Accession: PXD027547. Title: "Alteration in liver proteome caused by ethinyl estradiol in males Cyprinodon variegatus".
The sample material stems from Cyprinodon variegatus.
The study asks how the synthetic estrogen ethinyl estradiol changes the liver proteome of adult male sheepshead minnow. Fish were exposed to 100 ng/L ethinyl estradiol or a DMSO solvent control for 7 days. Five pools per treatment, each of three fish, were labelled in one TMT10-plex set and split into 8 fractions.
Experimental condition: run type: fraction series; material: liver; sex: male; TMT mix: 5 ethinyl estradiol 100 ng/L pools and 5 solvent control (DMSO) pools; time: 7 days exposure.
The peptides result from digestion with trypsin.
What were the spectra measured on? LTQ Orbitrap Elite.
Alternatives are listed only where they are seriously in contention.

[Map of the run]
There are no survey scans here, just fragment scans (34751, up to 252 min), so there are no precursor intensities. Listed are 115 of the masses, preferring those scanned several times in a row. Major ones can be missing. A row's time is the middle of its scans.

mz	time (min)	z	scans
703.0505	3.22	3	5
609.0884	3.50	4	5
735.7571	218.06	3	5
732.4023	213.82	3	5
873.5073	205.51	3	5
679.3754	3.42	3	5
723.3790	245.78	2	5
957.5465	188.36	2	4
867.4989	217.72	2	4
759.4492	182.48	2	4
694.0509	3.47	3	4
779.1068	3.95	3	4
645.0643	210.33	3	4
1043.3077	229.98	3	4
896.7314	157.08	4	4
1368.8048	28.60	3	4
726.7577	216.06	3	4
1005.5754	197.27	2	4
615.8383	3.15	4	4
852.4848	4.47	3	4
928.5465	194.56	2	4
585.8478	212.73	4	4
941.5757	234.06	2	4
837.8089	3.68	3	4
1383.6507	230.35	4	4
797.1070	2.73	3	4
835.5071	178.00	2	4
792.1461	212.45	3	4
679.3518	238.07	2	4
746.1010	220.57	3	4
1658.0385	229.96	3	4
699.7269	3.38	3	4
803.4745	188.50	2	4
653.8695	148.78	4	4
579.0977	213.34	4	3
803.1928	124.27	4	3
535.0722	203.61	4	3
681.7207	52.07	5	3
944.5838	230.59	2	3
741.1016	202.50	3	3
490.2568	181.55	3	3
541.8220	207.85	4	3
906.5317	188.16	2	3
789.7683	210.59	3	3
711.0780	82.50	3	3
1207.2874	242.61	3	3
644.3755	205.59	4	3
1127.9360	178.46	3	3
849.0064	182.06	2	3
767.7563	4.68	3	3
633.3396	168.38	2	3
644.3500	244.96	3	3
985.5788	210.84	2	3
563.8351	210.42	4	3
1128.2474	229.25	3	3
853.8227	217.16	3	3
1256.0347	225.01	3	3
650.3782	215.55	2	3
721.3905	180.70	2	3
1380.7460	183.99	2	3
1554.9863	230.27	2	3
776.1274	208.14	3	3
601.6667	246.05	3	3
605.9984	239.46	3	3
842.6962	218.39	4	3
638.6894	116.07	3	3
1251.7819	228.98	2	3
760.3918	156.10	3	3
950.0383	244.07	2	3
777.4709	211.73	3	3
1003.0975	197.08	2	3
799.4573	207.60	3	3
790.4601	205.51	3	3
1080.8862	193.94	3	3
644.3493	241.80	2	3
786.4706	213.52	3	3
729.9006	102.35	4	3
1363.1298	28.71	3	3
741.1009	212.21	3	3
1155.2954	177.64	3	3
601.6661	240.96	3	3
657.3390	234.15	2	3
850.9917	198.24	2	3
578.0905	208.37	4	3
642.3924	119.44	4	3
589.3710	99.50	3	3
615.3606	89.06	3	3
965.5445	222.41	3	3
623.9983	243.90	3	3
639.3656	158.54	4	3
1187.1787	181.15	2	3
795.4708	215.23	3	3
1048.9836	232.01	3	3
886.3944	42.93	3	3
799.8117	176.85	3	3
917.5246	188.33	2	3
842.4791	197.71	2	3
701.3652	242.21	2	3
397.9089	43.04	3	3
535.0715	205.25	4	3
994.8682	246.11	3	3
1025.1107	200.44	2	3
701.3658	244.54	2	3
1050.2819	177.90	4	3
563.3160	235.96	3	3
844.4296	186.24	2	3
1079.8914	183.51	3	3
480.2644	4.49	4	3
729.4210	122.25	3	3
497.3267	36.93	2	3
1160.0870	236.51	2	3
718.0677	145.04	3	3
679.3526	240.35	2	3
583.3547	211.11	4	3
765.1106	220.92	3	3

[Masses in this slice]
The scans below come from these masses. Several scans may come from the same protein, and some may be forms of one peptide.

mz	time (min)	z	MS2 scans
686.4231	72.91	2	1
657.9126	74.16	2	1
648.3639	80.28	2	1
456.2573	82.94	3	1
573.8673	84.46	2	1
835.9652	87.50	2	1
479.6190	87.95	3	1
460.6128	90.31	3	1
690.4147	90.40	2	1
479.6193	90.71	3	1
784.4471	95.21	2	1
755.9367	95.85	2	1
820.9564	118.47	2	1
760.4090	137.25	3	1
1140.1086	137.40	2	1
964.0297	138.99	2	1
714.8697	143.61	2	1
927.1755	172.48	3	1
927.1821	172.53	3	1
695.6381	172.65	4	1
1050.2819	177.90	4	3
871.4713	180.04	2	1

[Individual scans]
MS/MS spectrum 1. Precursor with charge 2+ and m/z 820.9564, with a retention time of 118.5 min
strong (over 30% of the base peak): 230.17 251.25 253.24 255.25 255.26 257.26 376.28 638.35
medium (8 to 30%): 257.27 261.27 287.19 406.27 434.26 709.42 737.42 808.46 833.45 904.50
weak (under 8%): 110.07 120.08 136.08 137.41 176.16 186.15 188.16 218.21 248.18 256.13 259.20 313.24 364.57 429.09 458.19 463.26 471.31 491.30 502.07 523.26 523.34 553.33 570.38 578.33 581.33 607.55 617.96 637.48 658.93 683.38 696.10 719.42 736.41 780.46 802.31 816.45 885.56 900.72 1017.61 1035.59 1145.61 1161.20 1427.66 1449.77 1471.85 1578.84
Suggested sequence: [TMT6plex]-GFFGVAPGTSDK[TMT6plex] (confidence 99%)
Source protein: phosphoenolpyruvate carboxykinase (GTP) (A0A3Q2FEZ2)
Peak labels: 120.08 = immonium F, 230.17 = whole tag, 256.13 = PGT internal, 259.20 = a1, 287.19 = b1, 376.28 = y1, 406.27 = a2, 434.26 = b2, 458.19 = PGTSD internal, 491.30 = y2, 553.33 = a3, 578.33 = y3, 581.33 = b3, 638.35 = b4, 709.42 = a5, 736.41 = y5, 737.42 = b5, 780.46 = a6, 808.46 = b6, 833.45 = y6, 904.50 = y7

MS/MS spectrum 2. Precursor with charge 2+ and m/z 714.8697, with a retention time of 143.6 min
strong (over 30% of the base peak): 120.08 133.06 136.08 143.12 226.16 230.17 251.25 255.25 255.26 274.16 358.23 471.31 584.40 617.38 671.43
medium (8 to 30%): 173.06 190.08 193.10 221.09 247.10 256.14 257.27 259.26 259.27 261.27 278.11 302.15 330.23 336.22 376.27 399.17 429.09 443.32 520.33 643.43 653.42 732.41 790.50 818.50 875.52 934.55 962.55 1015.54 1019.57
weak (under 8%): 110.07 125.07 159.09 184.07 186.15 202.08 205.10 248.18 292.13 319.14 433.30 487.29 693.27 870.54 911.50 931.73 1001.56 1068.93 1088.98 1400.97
Suggested sequence: [TMT6plex]-QILSFGSGYGGN (confidence 99%)
Source protein: phosphoenolpyruvate carboxykinase (GTP) (A0A3Q2FEZ2)
Peak labels: 120.08 = immonium F, 133.06 = y1, 136.08 = immonium Y, 173.06 = y2-NH3, 184.07 = GSG-H2O internal, 190.08 = y2, 202.08 = GSG internal, 230.17 = whole tag, 247.10 = y3, 278.11 = GYG internal, 292.13 = SFG internal, 330.23 = a1, 358.23 = b1, 443.32 = a2, 471.31 = b2, 584.40 = b3, 643.43 = a4, 653.42 = b4-H2O, 671.43 = b4, 790.50 = a5, 818.50 = b5, 875.52 = b6, 934.55 = a7, 962.55 = b7, 1001.56 = b8-H2O, 1019.57 = b8

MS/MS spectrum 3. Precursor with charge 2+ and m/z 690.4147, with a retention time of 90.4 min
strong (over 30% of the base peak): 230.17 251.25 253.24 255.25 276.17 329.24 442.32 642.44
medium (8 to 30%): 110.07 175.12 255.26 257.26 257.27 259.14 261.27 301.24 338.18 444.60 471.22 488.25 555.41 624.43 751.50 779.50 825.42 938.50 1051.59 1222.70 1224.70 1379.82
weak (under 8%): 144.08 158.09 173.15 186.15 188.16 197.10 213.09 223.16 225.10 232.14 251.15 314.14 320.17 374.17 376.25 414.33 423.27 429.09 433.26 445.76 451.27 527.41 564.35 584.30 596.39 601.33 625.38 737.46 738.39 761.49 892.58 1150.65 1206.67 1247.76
Suggested sequence: [TMT6plex]-VLISHLPDTR (confidence 99%)
Source protein: phosphoenolpyruvate carboxykinase (GTP) (A0A3Q2FEZ2)
Peak labels: 110.07 = immonium H, 158.09 = y1-NH3, 175.12 = y1, 197.10 = SH-CO internal, 213.09 = PD internal, 223.16 = HL-CO internal, 225.10 = SH internal, 230.17 = whole tag, 251.15 = HL internal, 259.14 = y2-NH3, 276.17 = y2, 301.24 = a1, 314.14 = PDT internal, 320.17 = ISH-H2O internal, 329.24 = b1, 338.18 = ISH internal, 374.17 = y3-NH3, 414.33 = a2, 442.32 = b2, 451.27 = LISH internal, 471.22 = y4-NH3, 488.25 = y4, 527.41 = a3, 555.41 = b3, 584.30 = y5-NH3, 601.33 = y5, 624.43 = b4-H2O, 642.44 = b4, 738.39 = y6, 751.50 = a5, 761.49 = b5-H2O, 779.50 = b5, 825.42 = y7, 892.58 = b6, 938.50 = y8, 1051.59 = y9, 1379.82 = p

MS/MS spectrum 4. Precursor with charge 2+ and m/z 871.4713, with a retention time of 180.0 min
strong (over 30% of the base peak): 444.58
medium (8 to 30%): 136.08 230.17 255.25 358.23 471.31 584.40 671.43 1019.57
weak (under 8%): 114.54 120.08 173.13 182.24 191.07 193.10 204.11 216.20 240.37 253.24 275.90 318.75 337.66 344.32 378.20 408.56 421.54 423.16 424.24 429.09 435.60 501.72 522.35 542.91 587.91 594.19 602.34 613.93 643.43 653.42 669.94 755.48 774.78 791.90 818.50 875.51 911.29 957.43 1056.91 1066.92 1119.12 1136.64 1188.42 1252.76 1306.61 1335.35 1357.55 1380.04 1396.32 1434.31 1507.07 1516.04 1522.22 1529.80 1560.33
Relative to scan 2, the neutral mass is about 313.20 Da heavier. Shared peaks include that scan's b1, b2, b3, b4, b5, b6 and b8.
Suggested sequence: [TMT6plex]-QILSFGSGYGGNSLL (confidence 99%)
Source protein: phosphoenolpyruvate carboxykinase (GTP) (A0A3Q2FEZ2)
Peak labels: 120.08 = immonium F, 136.08 = immonium Y, 230.17 = whole tag, 358.23 = b1, 471.31 = b2, 584.40 = b3, 643.43 = a4, 653.42 = b4-H2O, 671.43 = b4, 818.50 = b5, 875.51 = b6, 1019.57 = b8

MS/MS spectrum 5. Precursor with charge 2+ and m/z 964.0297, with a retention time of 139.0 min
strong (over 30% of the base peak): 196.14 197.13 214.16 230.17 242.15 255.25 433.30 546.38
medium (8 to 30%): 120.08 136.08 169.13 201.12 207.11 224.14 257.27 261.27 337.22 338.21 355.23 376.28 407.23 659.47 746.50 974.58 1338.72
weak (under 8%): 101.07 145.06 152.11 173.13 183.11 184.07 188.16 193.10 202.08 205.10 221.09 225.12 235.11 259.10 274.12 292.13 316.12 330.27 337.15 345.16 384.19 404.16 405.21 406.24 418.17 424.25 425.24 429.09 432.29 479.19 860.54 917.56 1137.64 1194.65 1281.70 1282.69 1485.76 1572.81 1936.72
Suggested sequence: QILSFGSGYGGNSLLGK[TMT6plex] (confidence 99%)
Source protein: phosphoenolpyruvate carboxykinase (GTP) (A0A3Q2FEZ2)
Peak labels: 101.07 = a1, 120.08 = immonium F, 136.08 = immonium Y, 145.06 = GS internal, 173.13 = LS-CO internal, 183.11 = LS-H2O internal, 184.07 = NS-H2O internal, 193.10 = GY-CO internal, 201.12 = LS internal, 202.08 = NS internal, 205.10 = FG internal, 207.11 = SF-CO internal, 214.16 = a2, 221.09 = GY internal, 224.14 = b2-H2O, 225.12 = b2-NH3, 230.17 = whole tag, 235.11 = SF internal, 242.15 = b2, 259.10 = GNS internal, 274.12 = SFG-H2O internal, 292.13 = SFG internal, 316.12 = GGNS internal, 337.22 = b3-H2O, 338.21 = b3-NH3, 355.23 = b3, 376.28 = y1, 405.21 = LSFG internal, 424.25 = b4-H2O, 425.24 = b4-NH3, 433.30 = y2, 546.38 = y3, 659.47 = y4, 746.50 = y5, 860.54 = y6, 917.56 = y7, 974.58 = y8, 1137.64 = y9, 1281.70 = y11, 1338.72 = y12, 1572.81 = y14

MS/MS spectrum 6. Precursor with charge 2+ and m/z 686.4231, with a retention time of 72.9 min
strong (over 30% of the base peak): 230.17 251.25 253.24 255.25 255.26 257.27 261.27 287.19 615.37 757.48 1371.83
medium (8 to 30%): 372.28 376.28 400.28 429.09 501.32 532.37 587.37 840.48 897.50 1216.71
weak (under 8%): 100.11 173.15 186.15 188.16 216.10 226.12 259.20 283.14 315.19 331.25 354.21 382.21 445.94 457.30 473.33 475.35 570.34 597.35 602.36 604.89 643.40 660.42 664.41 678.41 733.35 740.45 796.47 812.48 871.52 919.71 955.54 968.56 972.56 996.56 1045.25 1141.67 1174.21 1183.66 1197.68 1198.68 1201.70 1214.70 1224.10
Suggested sequence: [TMT6plex]-GITNPQGVK[TMT6plex] (confidence 99%)
Source protein: phosphoenolpyruvate carboxykinase (GTP) (A0A3Q2FEZ2)
Peak labels: 230.17 = whole tag, 259.20 = a1, 283.14 = PQG internal, 287.19 = b1, 372.28 = a2, 376.28 = y1, 382.21 = PQGV internal, 400.28 = b2, 473.33 = a3, 475.35 = y2, 501.32 = b3, 532.37 = y3, 587.37 = a4, 597.35 = b4-H2O, 615.37 = b4, 643.40 = y4-NH3, 660.42 = y4, 740.45 = y5-NH3, 757.48 = y5, 812.48 = a6, 840.48 = b6, 871.52 = y6, 897.50 = b7, 955.54 = y7-NH3, 972.56 = y7, 996.56 = b8, 1371.83 = p

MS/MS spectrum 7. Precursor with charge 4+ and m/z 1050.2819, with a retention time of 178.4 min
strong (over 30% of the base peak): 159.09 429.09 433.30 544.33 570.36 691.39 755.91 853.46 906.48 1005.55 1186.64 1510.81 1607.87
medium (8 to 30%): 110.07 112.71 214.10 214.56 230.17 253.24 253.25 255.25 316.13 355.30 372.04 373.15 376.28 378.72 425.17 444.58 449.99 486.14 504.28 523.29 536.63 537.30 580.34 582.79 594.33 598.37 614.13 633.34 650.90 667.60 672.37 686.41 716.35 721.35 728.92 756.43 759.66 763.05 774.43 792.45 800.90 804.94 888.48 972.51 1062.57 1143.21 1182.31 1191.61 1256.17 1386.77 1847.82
Suggested sequence: [TMT6plex]-NTVFTNVGETSDGGVWWEGLDPPPAGVTLTDWHGK[TMT6plex] (confidence 90%)
Source protein: phosphoenolpyruvate carboxykinase (GTP) (A0A3Q2FEZ2)
Peak labels: 110.07 = immonium H, 159.09 = immonium W, 230.17 = whole tag, 316.13 = WE internal, 373.15 = WEG internal, 376.28 = y1, 378.72 = y4++, 433.30 = y2, 504.28 = y12+++, 523.29 = PPAGVT internal, 536.63 = y13+++, 544.33 = b3, 570.36 = y3, 691.39 = b4, 755.91 = y12++, 756.43 = y4, 774.43 = b5-H2O, 792.45 = b5, 853.46 = y5-H2O, 888.48 = b6-H2O, 906.48 = b6, 972.51 = y6, 1005.55 = b7, 1062.57 = b8, 1186.64 = y8, 1191.61 = b9, 1510.81 = y12, 1607.87 = y13

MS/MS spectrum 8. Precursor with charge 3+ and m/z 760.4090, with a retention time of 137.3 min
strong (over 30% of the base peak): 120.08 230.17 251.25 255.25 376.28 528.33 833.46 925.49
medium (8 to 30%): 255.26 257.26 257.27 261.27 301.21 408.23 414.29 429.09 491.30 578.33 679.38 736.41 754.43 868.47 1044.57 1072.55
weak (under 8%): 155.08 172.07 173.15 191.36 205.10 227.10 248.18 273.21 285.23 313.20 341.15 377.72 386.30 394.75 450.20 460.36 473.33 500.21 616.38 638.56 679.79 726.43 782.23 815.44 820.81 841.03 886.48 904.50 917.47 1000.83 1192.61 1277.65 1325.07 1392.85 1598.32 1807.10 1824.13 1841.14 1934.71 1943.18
Relative to scan 1, the neutral mass is about 638.31 Da heavier. The peaks in common include that scan's y1, y2, y3, y5, y6 and y7. Shifted by that mass: scan 1's b1 to 925.49 (b7 here), b2 to 1072.55 (b8 here).
Suggested sequence: [TMT6plex]-AINPENGFFGVAPGTSDK[TMT6plex] (confidence 99%)
Source protein: phosphoenolpyruvate carboxykinase (GTP) (A0A3Q2FEZ2)
Peak labels: 120.08 = immonium F, 155.08 = PG internal, 172.07 = NG internal, 205.10 = GF internal, 227.10 = PE internal, 230.17 = whole tag, 273.21 = a1, 301.21 = b1, 341.15 = NPE internal, 376.28 = y1, 386.30 = a2, 408.23 = y6-H2O++, 414.29 = b2, 491.30 = y2, 528.33 = b3, 578.33 = y3, 679.38 = y4, 726.43 = a5, 736.41 = y5, 754.43 = b5, 815.44 = y6-H2O, 833.46 = y6, 868.47 = b6, 886.48 = y7-H2O, 904.50 = y7, 925.49 = b7, 1044.57 = a8, 1072.55 = b8

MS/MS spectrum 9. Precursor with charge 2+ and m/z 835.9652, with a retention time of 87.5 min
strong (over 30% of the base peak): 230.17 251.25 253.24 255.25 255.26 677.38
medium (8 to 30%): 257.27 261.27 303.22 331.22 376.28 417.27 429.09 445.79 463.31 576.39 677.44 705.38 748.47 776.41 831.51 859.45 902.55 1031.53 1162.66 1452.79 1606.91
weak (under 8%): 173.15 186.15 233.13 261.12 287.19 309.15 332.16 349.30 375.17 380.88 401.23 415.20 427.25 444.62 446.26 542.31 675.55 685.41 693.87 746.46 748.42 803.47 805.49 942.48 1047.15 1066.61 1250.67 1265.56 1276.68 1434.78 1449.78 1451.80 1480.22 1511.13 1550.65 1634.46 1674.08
Suggested sequence: [TMT6plex]-TNPYAM[Oxidation]ATISK[TMT6plex] (confidence 99%)
Source protein: phosphoenolpyruvate carboxykinase (GTP) (A0A3Q2FEZ2)
Peak labels: 230.17 = whole tag, 303.22 = a1, 331.22 = b1, 332.16 = PYA internal, 375.17 = NPY internal, 376.28 = y1, 417.27 = a2, 427.25 = b2-H2O, 463.31 = y2, 542.31 = b3, 576.39 = y3, 677.38 = a4, 677.44 = y4, 705.38 = b4, 748.42 = a5, 748.47 = y5, 776.41 = b5, 831.51 = y6-CH4SO, 859.45 = b6-CH4SO, 902.55 = y7-CH4SO, 1031.53 = b8-CH4SO, 1162.66 = y9-CH4SO

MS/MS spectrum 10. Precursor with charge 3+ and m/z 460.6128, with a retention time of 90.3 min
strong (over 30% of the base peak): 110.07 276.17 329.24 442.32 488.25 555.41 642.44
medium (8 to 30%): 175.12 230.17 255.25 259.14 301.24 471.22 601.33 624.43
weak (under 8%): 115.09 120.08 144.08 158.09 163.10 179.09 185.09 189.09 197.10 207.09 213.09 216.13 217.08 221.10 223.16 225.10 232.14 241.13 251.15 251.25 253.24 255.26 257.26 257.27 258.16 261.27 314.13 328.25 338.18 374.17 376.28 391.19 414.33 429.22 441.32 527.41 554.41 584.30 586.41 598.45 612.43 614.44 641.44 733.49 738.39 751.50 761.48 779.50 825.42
The same neutral mass as scan 3, at another charge and at about the same time. Shared peaks include scan 3's b4, b5, y1, y2, y4, y5, y6 and y7.
Suggested sequence: [TMT6plex]-VLISHLPDTR (confidence 99%)
Source protein: phosphoenolpyruvate carboxykinase (GTP) (A0A3Q2FEZ2)
Peak labels: 110.07 = immonium H, 158.09 = y1-NH3, 175.12 = y1, 185.09 = PD-CO internal, 189.09 = DT-CO internal, 197.10 = SH-CO internal, 207.09 = SH-H2O internal, 213.09 = PD internal, 217.08 = DT internal, 223.16 = HL-CO internal, 225.10 = SH internal, 230.17 = whole tag, 251.15 = HL internal, 258.16 = y2-H2O, 259.14 = y2-NH3, 276.17 = y2, 301.24 = a1, 314.13 = PDT internal, 329.24 = b1, 338.18 = ISH internal, 374.17 = y3-NH3, 391.19 = y3, 414.33 = a2, 442.32 = b2, 471.22 = y4-NH3, 488.25 = y4, 527.41 = a3, 555.41 = b3, 584.30 = y5-NH3, 601.33 = y5, 614.44 = a4, 624.43 = b4-H2O, 642.44 = b4, 738.39 = y6, 751.50 = a5, 761.48 = b5-H2O, 779.50 = b5, 825.42 = y7

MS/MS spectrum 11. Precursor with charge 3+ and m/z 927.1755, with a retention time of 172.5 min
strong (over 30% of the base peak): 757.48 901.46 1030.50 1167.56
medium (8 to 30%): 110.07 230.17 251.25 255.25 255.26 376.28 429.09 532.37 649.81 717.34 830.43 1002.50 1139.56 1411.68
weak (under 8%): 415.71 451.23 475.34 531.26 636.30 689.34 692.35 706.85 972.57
Against scan 6, this peptide measures about 1407.67 Da heavier. Shared peaks include that scan's y1, y2, y3, y5 and y7.
Suggested sequence: [TMT6plex]-DEGWLAEHMLILGITNPQGVK[TMT6plex] (confidence 90%)
Source protein: phosphoenolpyruvate carboxykinase (GTP) (A0A3Q2FEZ2)
Peak labels: 110.07 = immonium H, 230.17 = whole tag, 376.28 = y1, 451.23 = LAEH internal, 475.34 = y2, 531.26 = b3, 532.37 = y3, 649.81 = b9++, 689.34 = a4, 717.34 = b4, 757.48 = y5, 830.43 = b5, 901.46 = b6, 972.57 = y7, 1030.50 = b7, 1139.56 = a8, 1167.56 = b8, 1411.68 = b10

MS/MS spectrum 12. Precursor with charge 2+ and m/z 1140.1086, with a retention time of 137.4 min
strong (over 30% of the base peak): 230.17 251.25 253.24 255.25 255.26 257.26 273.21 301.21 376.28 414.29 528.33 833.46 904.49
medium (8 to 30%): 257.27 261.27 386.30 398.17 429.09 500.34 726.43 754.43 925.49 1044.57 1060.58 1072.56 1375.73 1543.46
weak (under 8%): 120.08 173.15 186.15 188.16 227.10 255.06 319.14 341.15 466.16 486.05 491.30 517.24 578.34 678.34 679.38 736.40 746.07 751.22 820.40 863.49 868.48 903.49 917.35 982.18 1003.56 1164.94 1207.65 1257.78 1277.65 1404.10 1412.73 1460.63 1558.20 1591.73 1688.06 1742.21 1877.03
Same neutral mass as scan 8, at another charge and at about the same time. Shared peaks include that scan's b8, y1, y2, y3, y4, y5, y6 and y7.
Suggested sequence: [TMT6plex]-AINPENGFFGVAPGTSDK[TMT6plex] (confidence 99%)
Source protein: phosphoenolpyruvate carboxykinase (GTP) (A0A3Q2FEZ2)
Peak labels: 120.08 = immonium F, 227.10 = PE internal, 230.17 = whole tag, 273.21 = a1, 301.21 = b1, 319.14 = NGF internal, 341.15 = NPE internal, 376.28 = y1, 386.30 = a2, 398.17 = PENG internal, 414.29 = b2, 491.30 = y2, 500.34 = a3, 528.33 = b3, 578.34 = y3, 679.38 = y4, 726.43 = a5, 736.40 = y5, 754.43 = b5, 833.46 = y6, 868.48 = b6, 904.49 = y7, 925.49 = b7, 1003.56 = y8, 1044.57 = a8, 1060.58 = y9, 1072.56 = b8, 1207.65 = y10, 1375.73 = b11

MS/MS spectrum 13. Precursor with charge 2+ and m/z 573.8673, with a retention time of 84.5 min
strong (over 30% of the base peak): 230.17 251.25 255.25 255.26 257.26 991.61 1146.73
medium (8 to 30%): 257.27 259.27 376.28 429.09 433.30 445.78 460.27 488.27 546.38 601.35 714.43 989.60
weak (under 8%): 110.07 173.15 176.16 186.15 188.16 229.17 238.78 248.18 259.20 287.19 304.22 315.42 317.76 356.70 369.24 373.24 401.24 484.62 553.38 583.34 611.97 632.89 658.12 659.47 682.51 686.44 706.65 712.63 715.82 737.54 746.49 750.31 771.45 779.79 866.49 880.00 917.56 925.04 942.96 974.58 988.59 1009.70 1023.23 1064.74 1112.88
Relative to scan 5, the neutral mass is about 780.32 Da lighter. Recurring here: scan 5's y1, y2, y3, y4 and y5.
Suggested sequence: [TMT6plex]-GNSLLGK[TMT6plex] (confidence 99%)
Source protein: phosphoenolpyruvate carboxykinase (GTP) (A0A3Q2FEZ2)
Peak labels: 230.17 = whole tag, 259.20 = a1, 287.19 = b1, 373.24 = a2, 376.28 = y1, 401.24 = b2, 433.30 = y2, 460.27 = a3, 488.27 = b3, 546.38 = y3, 583.34 = b4-H2O, 601.35 = b4, 659.47 = y4, 686.44 = a5, 714.43 = b5, 746.49 = y5, 771.45 = b6, 1146.73 = p

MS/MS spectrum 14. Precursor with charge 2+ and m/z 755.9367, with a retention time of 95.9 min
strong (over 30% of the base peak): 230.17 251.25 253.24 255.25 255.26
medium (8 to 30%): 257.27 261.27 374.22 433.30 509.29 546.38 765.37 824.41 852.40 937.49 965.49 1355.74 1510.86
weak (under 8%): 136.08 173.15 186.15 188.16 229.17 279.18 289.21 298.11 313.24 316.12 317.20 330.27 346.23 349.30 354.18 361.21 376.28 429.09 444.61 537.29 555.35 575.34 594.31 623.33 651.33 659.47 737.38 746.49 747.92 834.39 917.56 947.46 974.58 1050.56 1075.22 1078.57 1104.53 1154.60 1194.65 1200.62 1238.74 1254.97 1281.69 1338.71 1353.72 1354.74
Against scan 13, the neutral mass is about 364.14 Da heavier. Recurring here: that scan's y1, y2, y3, y4 and y5. Shifted by that mass: scan 13's b1 to 651.33 (b5 here), b2 to 765.37 (b6 here), b3 to 852.40 (b7 here), b4 to 965.49 (b8 here), b5 to 1078.57 (b9 here).
Suggested sequence: [TMT6plex]-SGYGGNSLLGK[TMT6plex] (confidence 99%)
Source protein: phosphoenolpyruvate carboxykinase (GTP) (A0A3Q2FEZ2)
Peak labels: 136.08 = immonium Y, 230.17 = whole tag, 289.21 = a1, 316.12 = GGNS internal, 317.20 = b1, 346.23 = a2, 374.22 = b2, 376.28 = y1, 433.30 = y2, 509.29 = a3, 537.29 = b3, 546.38 = y3, 594.31 = b4, 623.33 = a5, 651.33 = b5, 659.47 = y4, 737.38 = a6, 746.49 = y5, 765.37 = b6, 824.41 = a7, 834.39 = b7-H2O, 852.40 = b7, 917.56 = y7, 937.49 = a8, 965.49 = b8, 974.58 = y8, 1078.57 = b9, 1510.86 = p

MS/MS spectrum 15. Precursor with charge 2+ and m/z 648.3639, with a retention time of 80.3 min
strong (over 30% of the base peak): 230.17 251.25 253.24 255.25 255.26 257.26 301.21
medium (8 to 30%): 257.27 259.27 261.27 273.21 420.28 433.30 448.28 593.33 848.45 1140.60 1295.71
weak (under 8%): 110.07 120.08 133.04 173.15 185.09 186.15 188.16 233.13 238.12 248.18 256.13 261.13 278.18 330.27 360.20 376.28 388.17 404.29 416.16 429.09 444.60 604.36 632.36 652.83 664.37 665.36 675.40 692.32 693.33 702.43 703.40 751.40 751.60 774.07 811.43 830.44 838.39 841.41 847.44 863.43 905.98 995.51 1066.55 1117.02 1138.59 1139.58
Suggested sequence: [TMT6plex]-AFPSAC[Carbamidomethyl]GK[TMT6plex] (confidence 99%)
Source protein: phosphoenolpyruvate carboxykinase (GTP) (A0A3Q2FEZ2)
Peak labels: 120.08 = immonium F, 133.04 = immonium C(cam), 230.17 = whole tag, 238.12 = PSA-H2O internal, 256.13 = PSA internal, 273.21 = a1, 301.21 = b1, 376.28 = y1, 416.16 = PSAC[Carbamidomethyl] internal, 420.28 = a2, 433.30 = y2, 448.28 = b2, 593.33 = y3, 604.36 = a4, 632.36 = b4, 664.37 = y4, 675.40 = a5, 703.40 = b5, 751.40 = y5, 830.44 = y6-H2O, 848.45 = y6, 863.43 = b6, 995.51 = y7, 1295.71 = p

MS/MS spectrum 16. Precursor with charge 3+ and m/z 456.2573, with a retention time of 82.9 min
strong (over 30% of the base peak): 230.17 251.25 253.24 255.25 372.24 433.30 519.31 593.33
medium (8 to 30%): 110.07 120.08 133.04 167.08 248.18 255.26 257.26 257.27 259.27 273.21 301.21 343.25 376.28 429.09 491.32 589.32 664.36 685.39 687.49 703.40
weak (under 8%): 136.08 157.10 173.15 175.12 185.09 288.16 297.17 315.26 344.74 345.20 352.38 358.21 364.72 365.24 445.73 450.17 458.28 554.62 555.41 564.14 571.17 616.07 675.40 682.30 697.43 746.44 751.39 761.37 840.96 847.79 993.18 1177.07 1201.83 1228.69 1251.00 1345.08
Compared with scan 15, this peptide measures about 71.04 Da heavier. Recurring here: scan 15's b1, y1, y2, y3, y4 and y5. Moved by the same mass: scan 15's b2 to 519.31 (b3 here), b4 to 703.40 (b5 here).
Suggested sequence: [TMT6plex]-AAFPSAC[Carbamidomethyl]GK[TMT6plex] (confidence 99%)
Source protein: phosphoenolpyruvate carboxykinase (GTP) (A0A3Q2FEZ2)
Peak labels: 120.08 = immonium F, 133.04 = immonium C(cam), 157.10 = PS-CO internal, 167.08 = PS-H2O internal, 185.09 = PS internal, 230.17 = whole tag, 273.21 = a1, 297.17 = y3++, 301.21 = b1, 372.24 = b2, 376.28 = y1, 433.30 = y2, 491.32 = a3, 519.31 = b3, 593.33 = y3, 664.36 = y4, 675.40 = a5, 685.39 = b5-H2O, 703.40 = b5, 751.39 = y5

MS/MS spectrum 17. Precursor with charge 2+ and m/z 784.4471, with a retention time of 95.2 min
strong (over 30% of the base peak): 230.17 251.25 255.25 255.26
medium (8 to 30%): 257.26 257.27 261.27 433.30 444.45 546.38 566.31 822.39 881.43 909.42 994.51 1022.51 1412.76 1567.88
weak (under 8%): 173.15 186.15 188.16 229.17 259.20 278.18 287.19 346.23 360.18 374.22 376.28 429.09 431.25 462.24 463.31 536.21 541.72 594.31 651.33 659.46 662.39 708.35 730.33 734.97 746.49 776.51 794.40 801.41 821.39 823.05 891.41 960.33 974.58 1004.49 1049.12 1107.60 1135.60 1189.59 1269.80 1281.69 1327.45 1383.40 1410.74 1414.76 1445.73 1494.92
Compared with scan 14, the neutral mass is about 57.02 Da heavier. The peaks in common include that scan's y1, y2, y3, y4, y5 and y8. Moved by the same mass: scan 14's b1 to 374.22 (b2 here), b2 to 431.25 (b3 here), b3 to 594.31 (b4 here), b4 to 651.33 (b5 here), b5 to 708.35 (b6 here).
Suggested sequence: [TMT6plex]-GSGYGGNSLLGK[TMT6plex] (confidence 99%)
Source protein: phosphoenolpyruvate carboxykinase (GTP) (A0A3Q2FEZ2)
Peak labels: 230.17 = whole tag, 259.20 = a1, 287.19 = b1, 346.23 = a2, 374.22 = b2, 376.28 = y1, 431.25 = b3, 433.30 = y2, 546.38 = y3, 566.31 = a4, 594.31 = b4, 651.33 = b5, 659.46 = y4, 708.35 = b6, 746.49 = y5, 794.40 = a7, 822.39 = b7, 881.43 = a8, 891.41 = b8-H2O, 909.42 = b8, 974.58 = y8, 994.51 = a9, 1004.49 = b9-H2O, 1022.51 = b9, 1107.60 = a10, 1135.60 = b10, 1281.69 = y11, 1567.88 = p

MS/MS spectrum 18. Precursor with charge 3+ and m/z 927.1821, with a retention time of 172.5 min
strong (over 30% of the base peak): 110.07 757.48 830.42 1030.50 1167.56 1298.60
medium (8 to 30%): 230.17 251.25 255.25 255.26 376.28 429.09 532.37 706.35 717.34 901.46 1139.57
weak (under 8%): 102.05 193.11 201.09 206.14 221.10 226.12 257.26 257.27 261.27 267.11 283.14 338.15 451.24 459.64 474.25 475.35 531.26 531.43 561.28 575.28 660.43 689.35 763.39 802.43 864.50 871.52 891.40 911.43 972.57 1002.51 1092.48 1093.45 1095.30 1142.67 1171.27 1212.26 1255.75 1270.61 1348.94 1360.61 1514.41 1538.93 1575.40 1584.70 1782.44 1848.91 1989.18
Same precursor as scan 11 and at about the same time. The peaks in common include that scan's b6, b7, b8, y1, y2, y3, y5 and y7.
Suggested sequence: [TMT6plex]-DEGWLAEHMLILGITNPQGVK[TMT6plex] (confidence 99%)
Source protein: phosphoenolpyruvate carboxykinase (GTP) (A0A3Q2FEZ2)
Peak labels: 102.05 = immonium E, 110.07 = immonium H, 201.09 = AE internal, 226.12 = PQ internal, 230.17 = whole tag, 267.11 = EH internal, 283.14 = PQG internal, 338.15 = AEH internal, 376.28 = y1, 475.35 = y2, 531.26 = b3, 532.37 = y3, 575.28 = b8-H2O++, 660.43 = y4, 689.35 = a4, 706.35 = b10++, 717.34 = b4, 757.48 = y5, 802.43 = a5, 830.42 = b5, 871.52 = y6, 901.46 = b6, 972.57 = y7, 1002.51 = a7, 1030.50 = b7, 1139.57 = a8, 1142.67 = y9, 1167.56 = b8, 1255.75 = y10, 1270.61 = a9, 1298.60 = b9

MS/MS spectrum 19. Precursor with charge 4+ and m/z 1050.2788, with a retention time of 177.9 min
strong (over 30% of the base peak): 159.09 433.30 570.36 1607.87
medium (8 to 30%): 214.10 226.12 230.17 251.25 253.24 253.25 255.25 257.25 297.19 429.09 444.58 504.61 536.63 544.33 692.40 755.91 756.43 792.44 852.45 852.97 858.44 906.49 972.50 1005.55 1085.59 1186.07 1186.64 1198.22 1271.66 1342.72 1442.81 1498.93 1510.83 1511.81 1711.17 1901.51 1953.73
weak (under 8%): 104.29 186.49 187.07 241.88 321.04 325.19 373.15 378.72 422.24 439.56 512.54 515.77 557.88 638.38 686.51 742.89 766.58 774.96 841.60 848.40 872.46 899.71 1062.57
Same precursor as scan 7 and at about the same time. The peaks in common include that scan's y4, y4++, y6, y8, y12, y12++, y13 and y13+++.
Suggested sequence: [TMT6plex]-NTVFTNVGETSDGGVWWEGLDPPPAGVTLTDWHGK[TMT6plex] (confidence 90%)
Source protein: phosphoenolpyruvate carboxykinase (GTP) (A0A3Q2FEZ2)
Peak labels: 159.09 = immonium W, 187.07 = GE internal, 226.12 = PAG internal, 230.17 = whole tag, 325.19 = PAGV internal, 373.15 = WEG internal, 378.72 = y4++, 422.24 = PPAGV internal, 433.30 = y2, 536.63 = y13+++, 544.33 = b3, 570.36 = y3, 755.91 = y12++, 756.43 = y4, 792.44 = b5, 852.97 = y14++, 906.49 = b6, 972.50 = y6, 1005.55 = b7, 1062.57 = b8, 1085.59 = y7, 1186.64 = y8, 1342.72 = y10, 1510.83 = y12, 1607.87 = y13

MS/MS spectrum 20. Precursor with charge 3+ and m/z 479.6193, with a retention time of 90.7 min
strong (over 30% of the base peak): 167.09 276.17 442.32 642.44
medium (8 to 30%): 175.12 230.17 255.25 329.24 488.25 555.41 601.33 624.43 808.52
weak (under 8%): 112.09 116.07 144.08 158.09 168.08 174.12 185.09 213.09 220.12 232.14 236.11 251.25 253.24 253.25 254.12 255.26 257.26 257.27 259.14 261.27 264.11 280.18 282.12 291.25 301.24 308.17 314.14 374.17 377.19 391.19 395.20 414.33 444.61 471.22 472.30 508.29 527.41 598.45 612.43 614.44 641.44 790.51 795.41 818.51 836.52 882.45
Relative to scan 10, the neutral mass is about 57.02 Da heavier. The peaks in common include that scan's b2, b3, b4, y1, y2, y3, y4 and y5. Moved by the same mass: that scan's b5 to 836.52, y6 to 795.41, y7 to 882.45.
Suggested sequence: [TMT6plex]-VLISH[Carbamidomethyl]LPDTR (confidence 90%)
Source protein: phosphoenolpyruvate carboxykinase (GTP) (A0A3Q2FEZ2)
Peak labels: 112.09 = immonium R-NH3, 158.09 = y1-NH3, 175.12 = y1, 185.09 = PD-CO internal, 213.09 = PD internal, 230.17 = whole tag, 236.11 = y4-NH3++, 254.12 = SH[Carbamidomethyl]-CO internal, 259.14 = y2-NH3, 264.11 = SH[Carbamidomethyl]-H2O internal, 276.17 = y2, 280.18 = H[Carbamidomethyl]L-CO internal, 282.12 = SH[Carbamidomethyl] internal, 301.24 = a1, 308.17 = H[Carbamidomethyl]L internal, 314.14 = PDT internal, 329.24 = b1, 374.17 = y3-NH3, 377.19 = ISH[Carbamidomethyl]-H2O internal, 391.19 = y3, 395.20 = ISH[Carbamidomethyl] internal, 414.33 = a2, 442.32 = b2, 471.22 = y4-NH3, 488.25 = y4, 508.29 = LISH[Carbamidomethyl] internal, 527.41 = a3, 555.41 = b3, 601.33 = y5, 614.44 = a4, 624.43 = b4-H2O, 642.44 = b4, 795.41 = y6, 808.52 = a5, 818.51 = b5-H2O, 836.52 = b5, 882.45 = y7

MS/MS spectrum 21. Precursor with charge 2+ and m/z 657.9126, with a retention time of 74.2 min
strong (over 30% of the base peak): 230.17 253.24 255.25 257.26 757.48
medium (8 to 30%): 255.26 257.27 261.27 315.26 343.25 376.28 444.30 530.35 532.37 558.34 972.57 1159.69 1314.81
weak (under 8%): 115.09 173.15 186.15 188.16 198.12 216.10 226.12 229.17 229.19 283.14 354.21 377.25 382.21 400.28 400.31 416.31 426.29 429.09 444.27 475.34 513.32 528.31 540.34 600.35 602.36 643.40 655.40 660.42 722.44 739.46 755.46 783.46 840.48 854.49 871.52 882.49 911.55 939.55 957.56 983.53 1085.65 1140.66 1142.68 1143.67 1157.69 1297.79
Compared with scan 6, the neutral mass is about 57.02 Da lighter. Shared peaks include that scan's y1, y2, y3, y4, y5, y6 and y7. Moved by the same mass: scan 6's b2 to 343.25 (b1 here), b3 to 444.30 (b2 here), b4 to 558.34 (b3 here), b6 to 783.46 (b5 here), b7 to 840.48 (b6 here).
Suggested sequence: [TMT6plex]-ITNPQGVK[TMT6plex] (confidence 99%)
Source protein: phosphoenolpyruvate carboxykinase (GTP) (A0A3Q2FEZ2)
Peak labels: 230.17 = whole tag, 283.14 = PQG internal, 315.26 = a1, 343.25 = b1, 376.28 = y1, 382.21 = PQGV internal, 416.31 = a2, 426.29 = b2-H2O, 444.30 = b2, 475.34 = y2, 530.35 = a3, 532.37 = y3, 540.34 = b3-H2O, 558.34 = b3, 643.40 = y4-NH3, 655.40 = b4, 660.42 = y4, 755.46 = a5, 757.48 = y5, 783.46 = b5, 840.48 = b6, 854.49 = y6-NH3, 871.52 = y6, 911.55 = a7, 939.55 = b7, 972.57 = y7, 1314.81 = p

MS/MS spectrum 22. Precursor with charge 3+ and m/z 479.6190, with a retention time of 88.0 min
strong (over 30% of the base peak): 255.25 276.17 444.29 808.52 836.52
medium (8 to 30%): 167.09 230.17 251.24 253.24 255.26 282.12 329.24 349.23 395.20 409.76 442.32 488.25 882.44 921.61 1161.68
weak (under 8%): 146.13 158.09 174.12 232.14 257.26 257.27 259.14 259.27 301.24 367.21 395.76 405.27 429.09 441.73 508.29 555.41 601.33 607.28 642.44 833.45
Same precursor as scan 20, but 3 min earlier. The peaks in common include scan 20's b2, b3, b4, b5, y2, y4, y5 and y7.
Suggested sequence: [TMT6plex]-VLISH[Carbamidomethyl]LPDTR (confidence 90%)
Source protein: phosphoenolpyruvate carboxykinase (GTP) (A0A3Q2FEZ2)
Peak labels: 158.09 = y1-NH3, 230.17 = whole tag, 259.14 = y2-NH3, 276.17 = y2, 282.12 = SH[Carbamidomethyl] internal, 301.24 = a1, 329.24 = b1, 395.20 = ISH[Carbamidomethyl] internal, 409.76 = b5-H2O++, 441.73 = y7++, 442.32 = b2, 488.25 = y4, 508.29 = LISH[Carbamidomethyl] internal, 555.41 = b3, 601.33 = y5, 642.44 = b4, 808.52 = a5, 836.52 = b5, 882.44 = y7, 1161.68 = b8

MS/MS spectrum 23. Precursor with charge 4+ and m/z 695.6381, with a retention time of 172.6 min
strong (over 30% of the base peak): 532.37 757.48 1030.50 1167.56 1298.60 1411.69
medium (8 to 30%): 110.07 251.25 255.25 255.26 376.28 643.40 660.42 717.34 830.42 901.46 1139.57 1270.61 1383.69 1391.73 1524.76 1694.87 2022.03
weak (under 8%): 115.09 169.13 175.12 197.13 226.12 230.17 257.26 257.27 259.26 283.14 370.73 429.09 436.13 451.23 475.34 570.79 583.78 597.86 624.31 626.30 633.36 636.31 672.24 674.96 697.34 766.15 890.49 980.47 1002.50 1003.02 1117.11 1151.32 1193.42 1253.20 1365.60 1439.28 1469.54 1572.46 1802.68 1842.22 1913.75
Same neutral mass as scan 18, in a different charge state and at about the same time. Shared peaks include scan 18's b7, b8, b9, y1, y2, y3, y4 and y5.
Suggested sequence: [TMT6plex]-DEGWLAEHMLILGITNPQGVK[TMT6plex] (confidence 99%)
Source protein: phosphoenolpyruvate carboxykinase (GTP) (A0A3Q2FEZ2)
Peak labels: 110.07 = immonium H, 226.12 = PQ internal, 230.17 = whole tag, 283.14 = PQG internal, 370.73 = y5-NH3++, 376.28 = y1, 475.34 = y2, 532.37 = y3, 643.40 = y4-NH3, 660.42 = y4, 697.34 = b10-H2O++, 717.34 = b4, 757.48 = y5, 830.42 = b5, 901.46 = b6, 1003.02 = b16-H2O++, 1030.50 = b7, 1139.57 = a8, 1167.56 = b8, 1270.61 = a9, 1298.60 = b9, 1383.69 = a10, 1411.69 = b10, 1524.76 = b11, 1694.87 = b13

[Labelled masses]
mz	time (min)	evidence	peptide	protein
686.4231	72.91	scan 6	[TMT6plex]-GITNPQGVK[TMT6plex]	phosphoenolpyruvate carboxykinase (GTP) (A0A3Q2FEZ2)
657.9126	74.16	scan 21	[TMT6plex]-ITNPQGVK[TMT6plex]	phosphoenolpyruvate carboxykinase (GTP) (A0A3Q2FEZ2)
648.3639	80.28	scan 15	[TMT6plex]-AFPSAC[Carbamidomethyl]GK[TMT6plex]	phosphoenolpyruvate carboxykinase (GTP) (A0A3Q2FEZ2)
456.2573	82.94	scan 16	[TMT6plex]-AAFPSAC[Carbamidomethyl]GK[TMT6plex]	phosphoenolpyruvate carboxykinase (GTP) (A0A3Q2FEZ2)
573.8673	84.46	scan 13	[TMT6plex]-GNSLLGK[TMT6plex]	phosphoenolpyruvate carboxykinase (GTP) (A0A3Q2FEZ2)
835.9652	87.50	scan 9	[TMT6plex]-TNPYAM[Oxidation]ATISK[TMT6plex]	phosphoenolpyruvate carboxykinase (GTP) (A0A3Q2FEZ2)
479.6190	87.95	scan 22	[TMT6plex]-VLISH[Carbamidomethyl]LPDTR	phosphoenolpyruvate carboxykinase (GTP) (A0A3Q2FEZ2)
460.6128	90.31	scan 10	[TMT6plex]-VLISHLPDTR	phosphoenolpyruvate carboxykinase (GTP) (A0A3Q2FEZ2)
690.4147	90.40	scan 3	[TMT6plex]-VLISHLPDTR	phosphoenolpyruvate carboxykinase (GTP) (A0A3Q2FEZ2)
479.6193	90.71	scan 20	[TMT6plex]-VLISH[Carbamidomethyl]LPDTR	phosphoenolpyruvate carboxykinase (GTP) (A0A3Q2FEZ2)
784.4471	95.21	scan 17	[TMT6plex]-GSGYGGNSLLGK[TMT6plex]	phosphoenolpyruvate carboxykinase (GTP) (A0A3Q2FEZ2)
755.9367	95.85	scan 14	[TMT6plex]-SGYGGNSLLGK[TMT6plex]	phosphoenolpyruvate carboxykinase (GTP) (A0A3Q2FEZ2)
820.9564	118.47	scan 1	[TMT6plex]-GFFGVAPGTSDK[TMT6plex]	phosphoenolpyruvate carboxykinase (GTP) (A0A3Q2FEZ2)
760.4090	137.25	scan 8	[TMT6plex]-AINPENGFFGVAPGTSDK[TMT6plex]	phosphoenolpyruvate carboxykinase (GTP) (A0A3Q2FEZ2)
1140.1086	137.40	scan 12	[TMT6plex]-AINPENGFFGVAPGTSDK[TMT6plex]	phosphoenolpyruvate carboxykinase (GTP) (A0A3Q2FEZ2)
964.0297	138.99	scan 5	QILSFGSGYGGNSLLGK[TMT6plex]	phosphoenolpyruvate carboxykinase (GTP) (A0A3Q2FEZ2)
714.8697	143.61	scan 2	[TMT6plex]-QILSFGSGYGGN	phosphoenolpyruvate carboxykinase (GTP) (A0A3Q2FEZ2)
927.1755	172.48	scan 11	[TMT6plex]-DEGWLAEHMLILGITNPQGVK[TMT6plex]	phosphoenolpyruvate carboxykinase (GTP) (A0A3Q2FEZ2)
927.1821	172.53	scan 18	[TMT6plex]-DEGWLAEHMLILGITNPQGVK[TMT6plex]	phosphoenolpyruvate carboxykinase (GTP) (A0A3Q2FEZ2)
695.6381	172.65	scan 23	[TMT6plex]-DEGWLAEHMLILGITNPQGVK[TMT6plex]	phosphoenolpyruvate carboxykinase (GTP) (A0A3Q2FEZ2)
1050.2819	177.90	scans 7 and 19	[TMT6plex]-NTVFTNVGETSDGGVWWEGLDPPPAGVTLTDWHGK[TMT6plex]	phosphoenolpyruvate carboxykinase (GTP) (A0A3Q2FEZ2)
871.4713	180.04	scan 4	[TMT6plex]-QILSFGSGYGGNSLL	phosphoenolpyruvate carboxykinase (GTP) (A0A3Q2FEZ2)

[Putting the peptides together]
- Scans 1, 2, 3, 4, 5, 6, 7, 8, 9, 10, 11, 12, 13, 14, 15, 16, 17, 18, 19, 20, 21, 22 and 23: 16 peptides of phosphoenolpyruvate carboxykinase (GTP) (A0A3Q2FEZ2). These scans cover residues 226-252, 266-286, 291-299 and 334-397 of its 635 residues.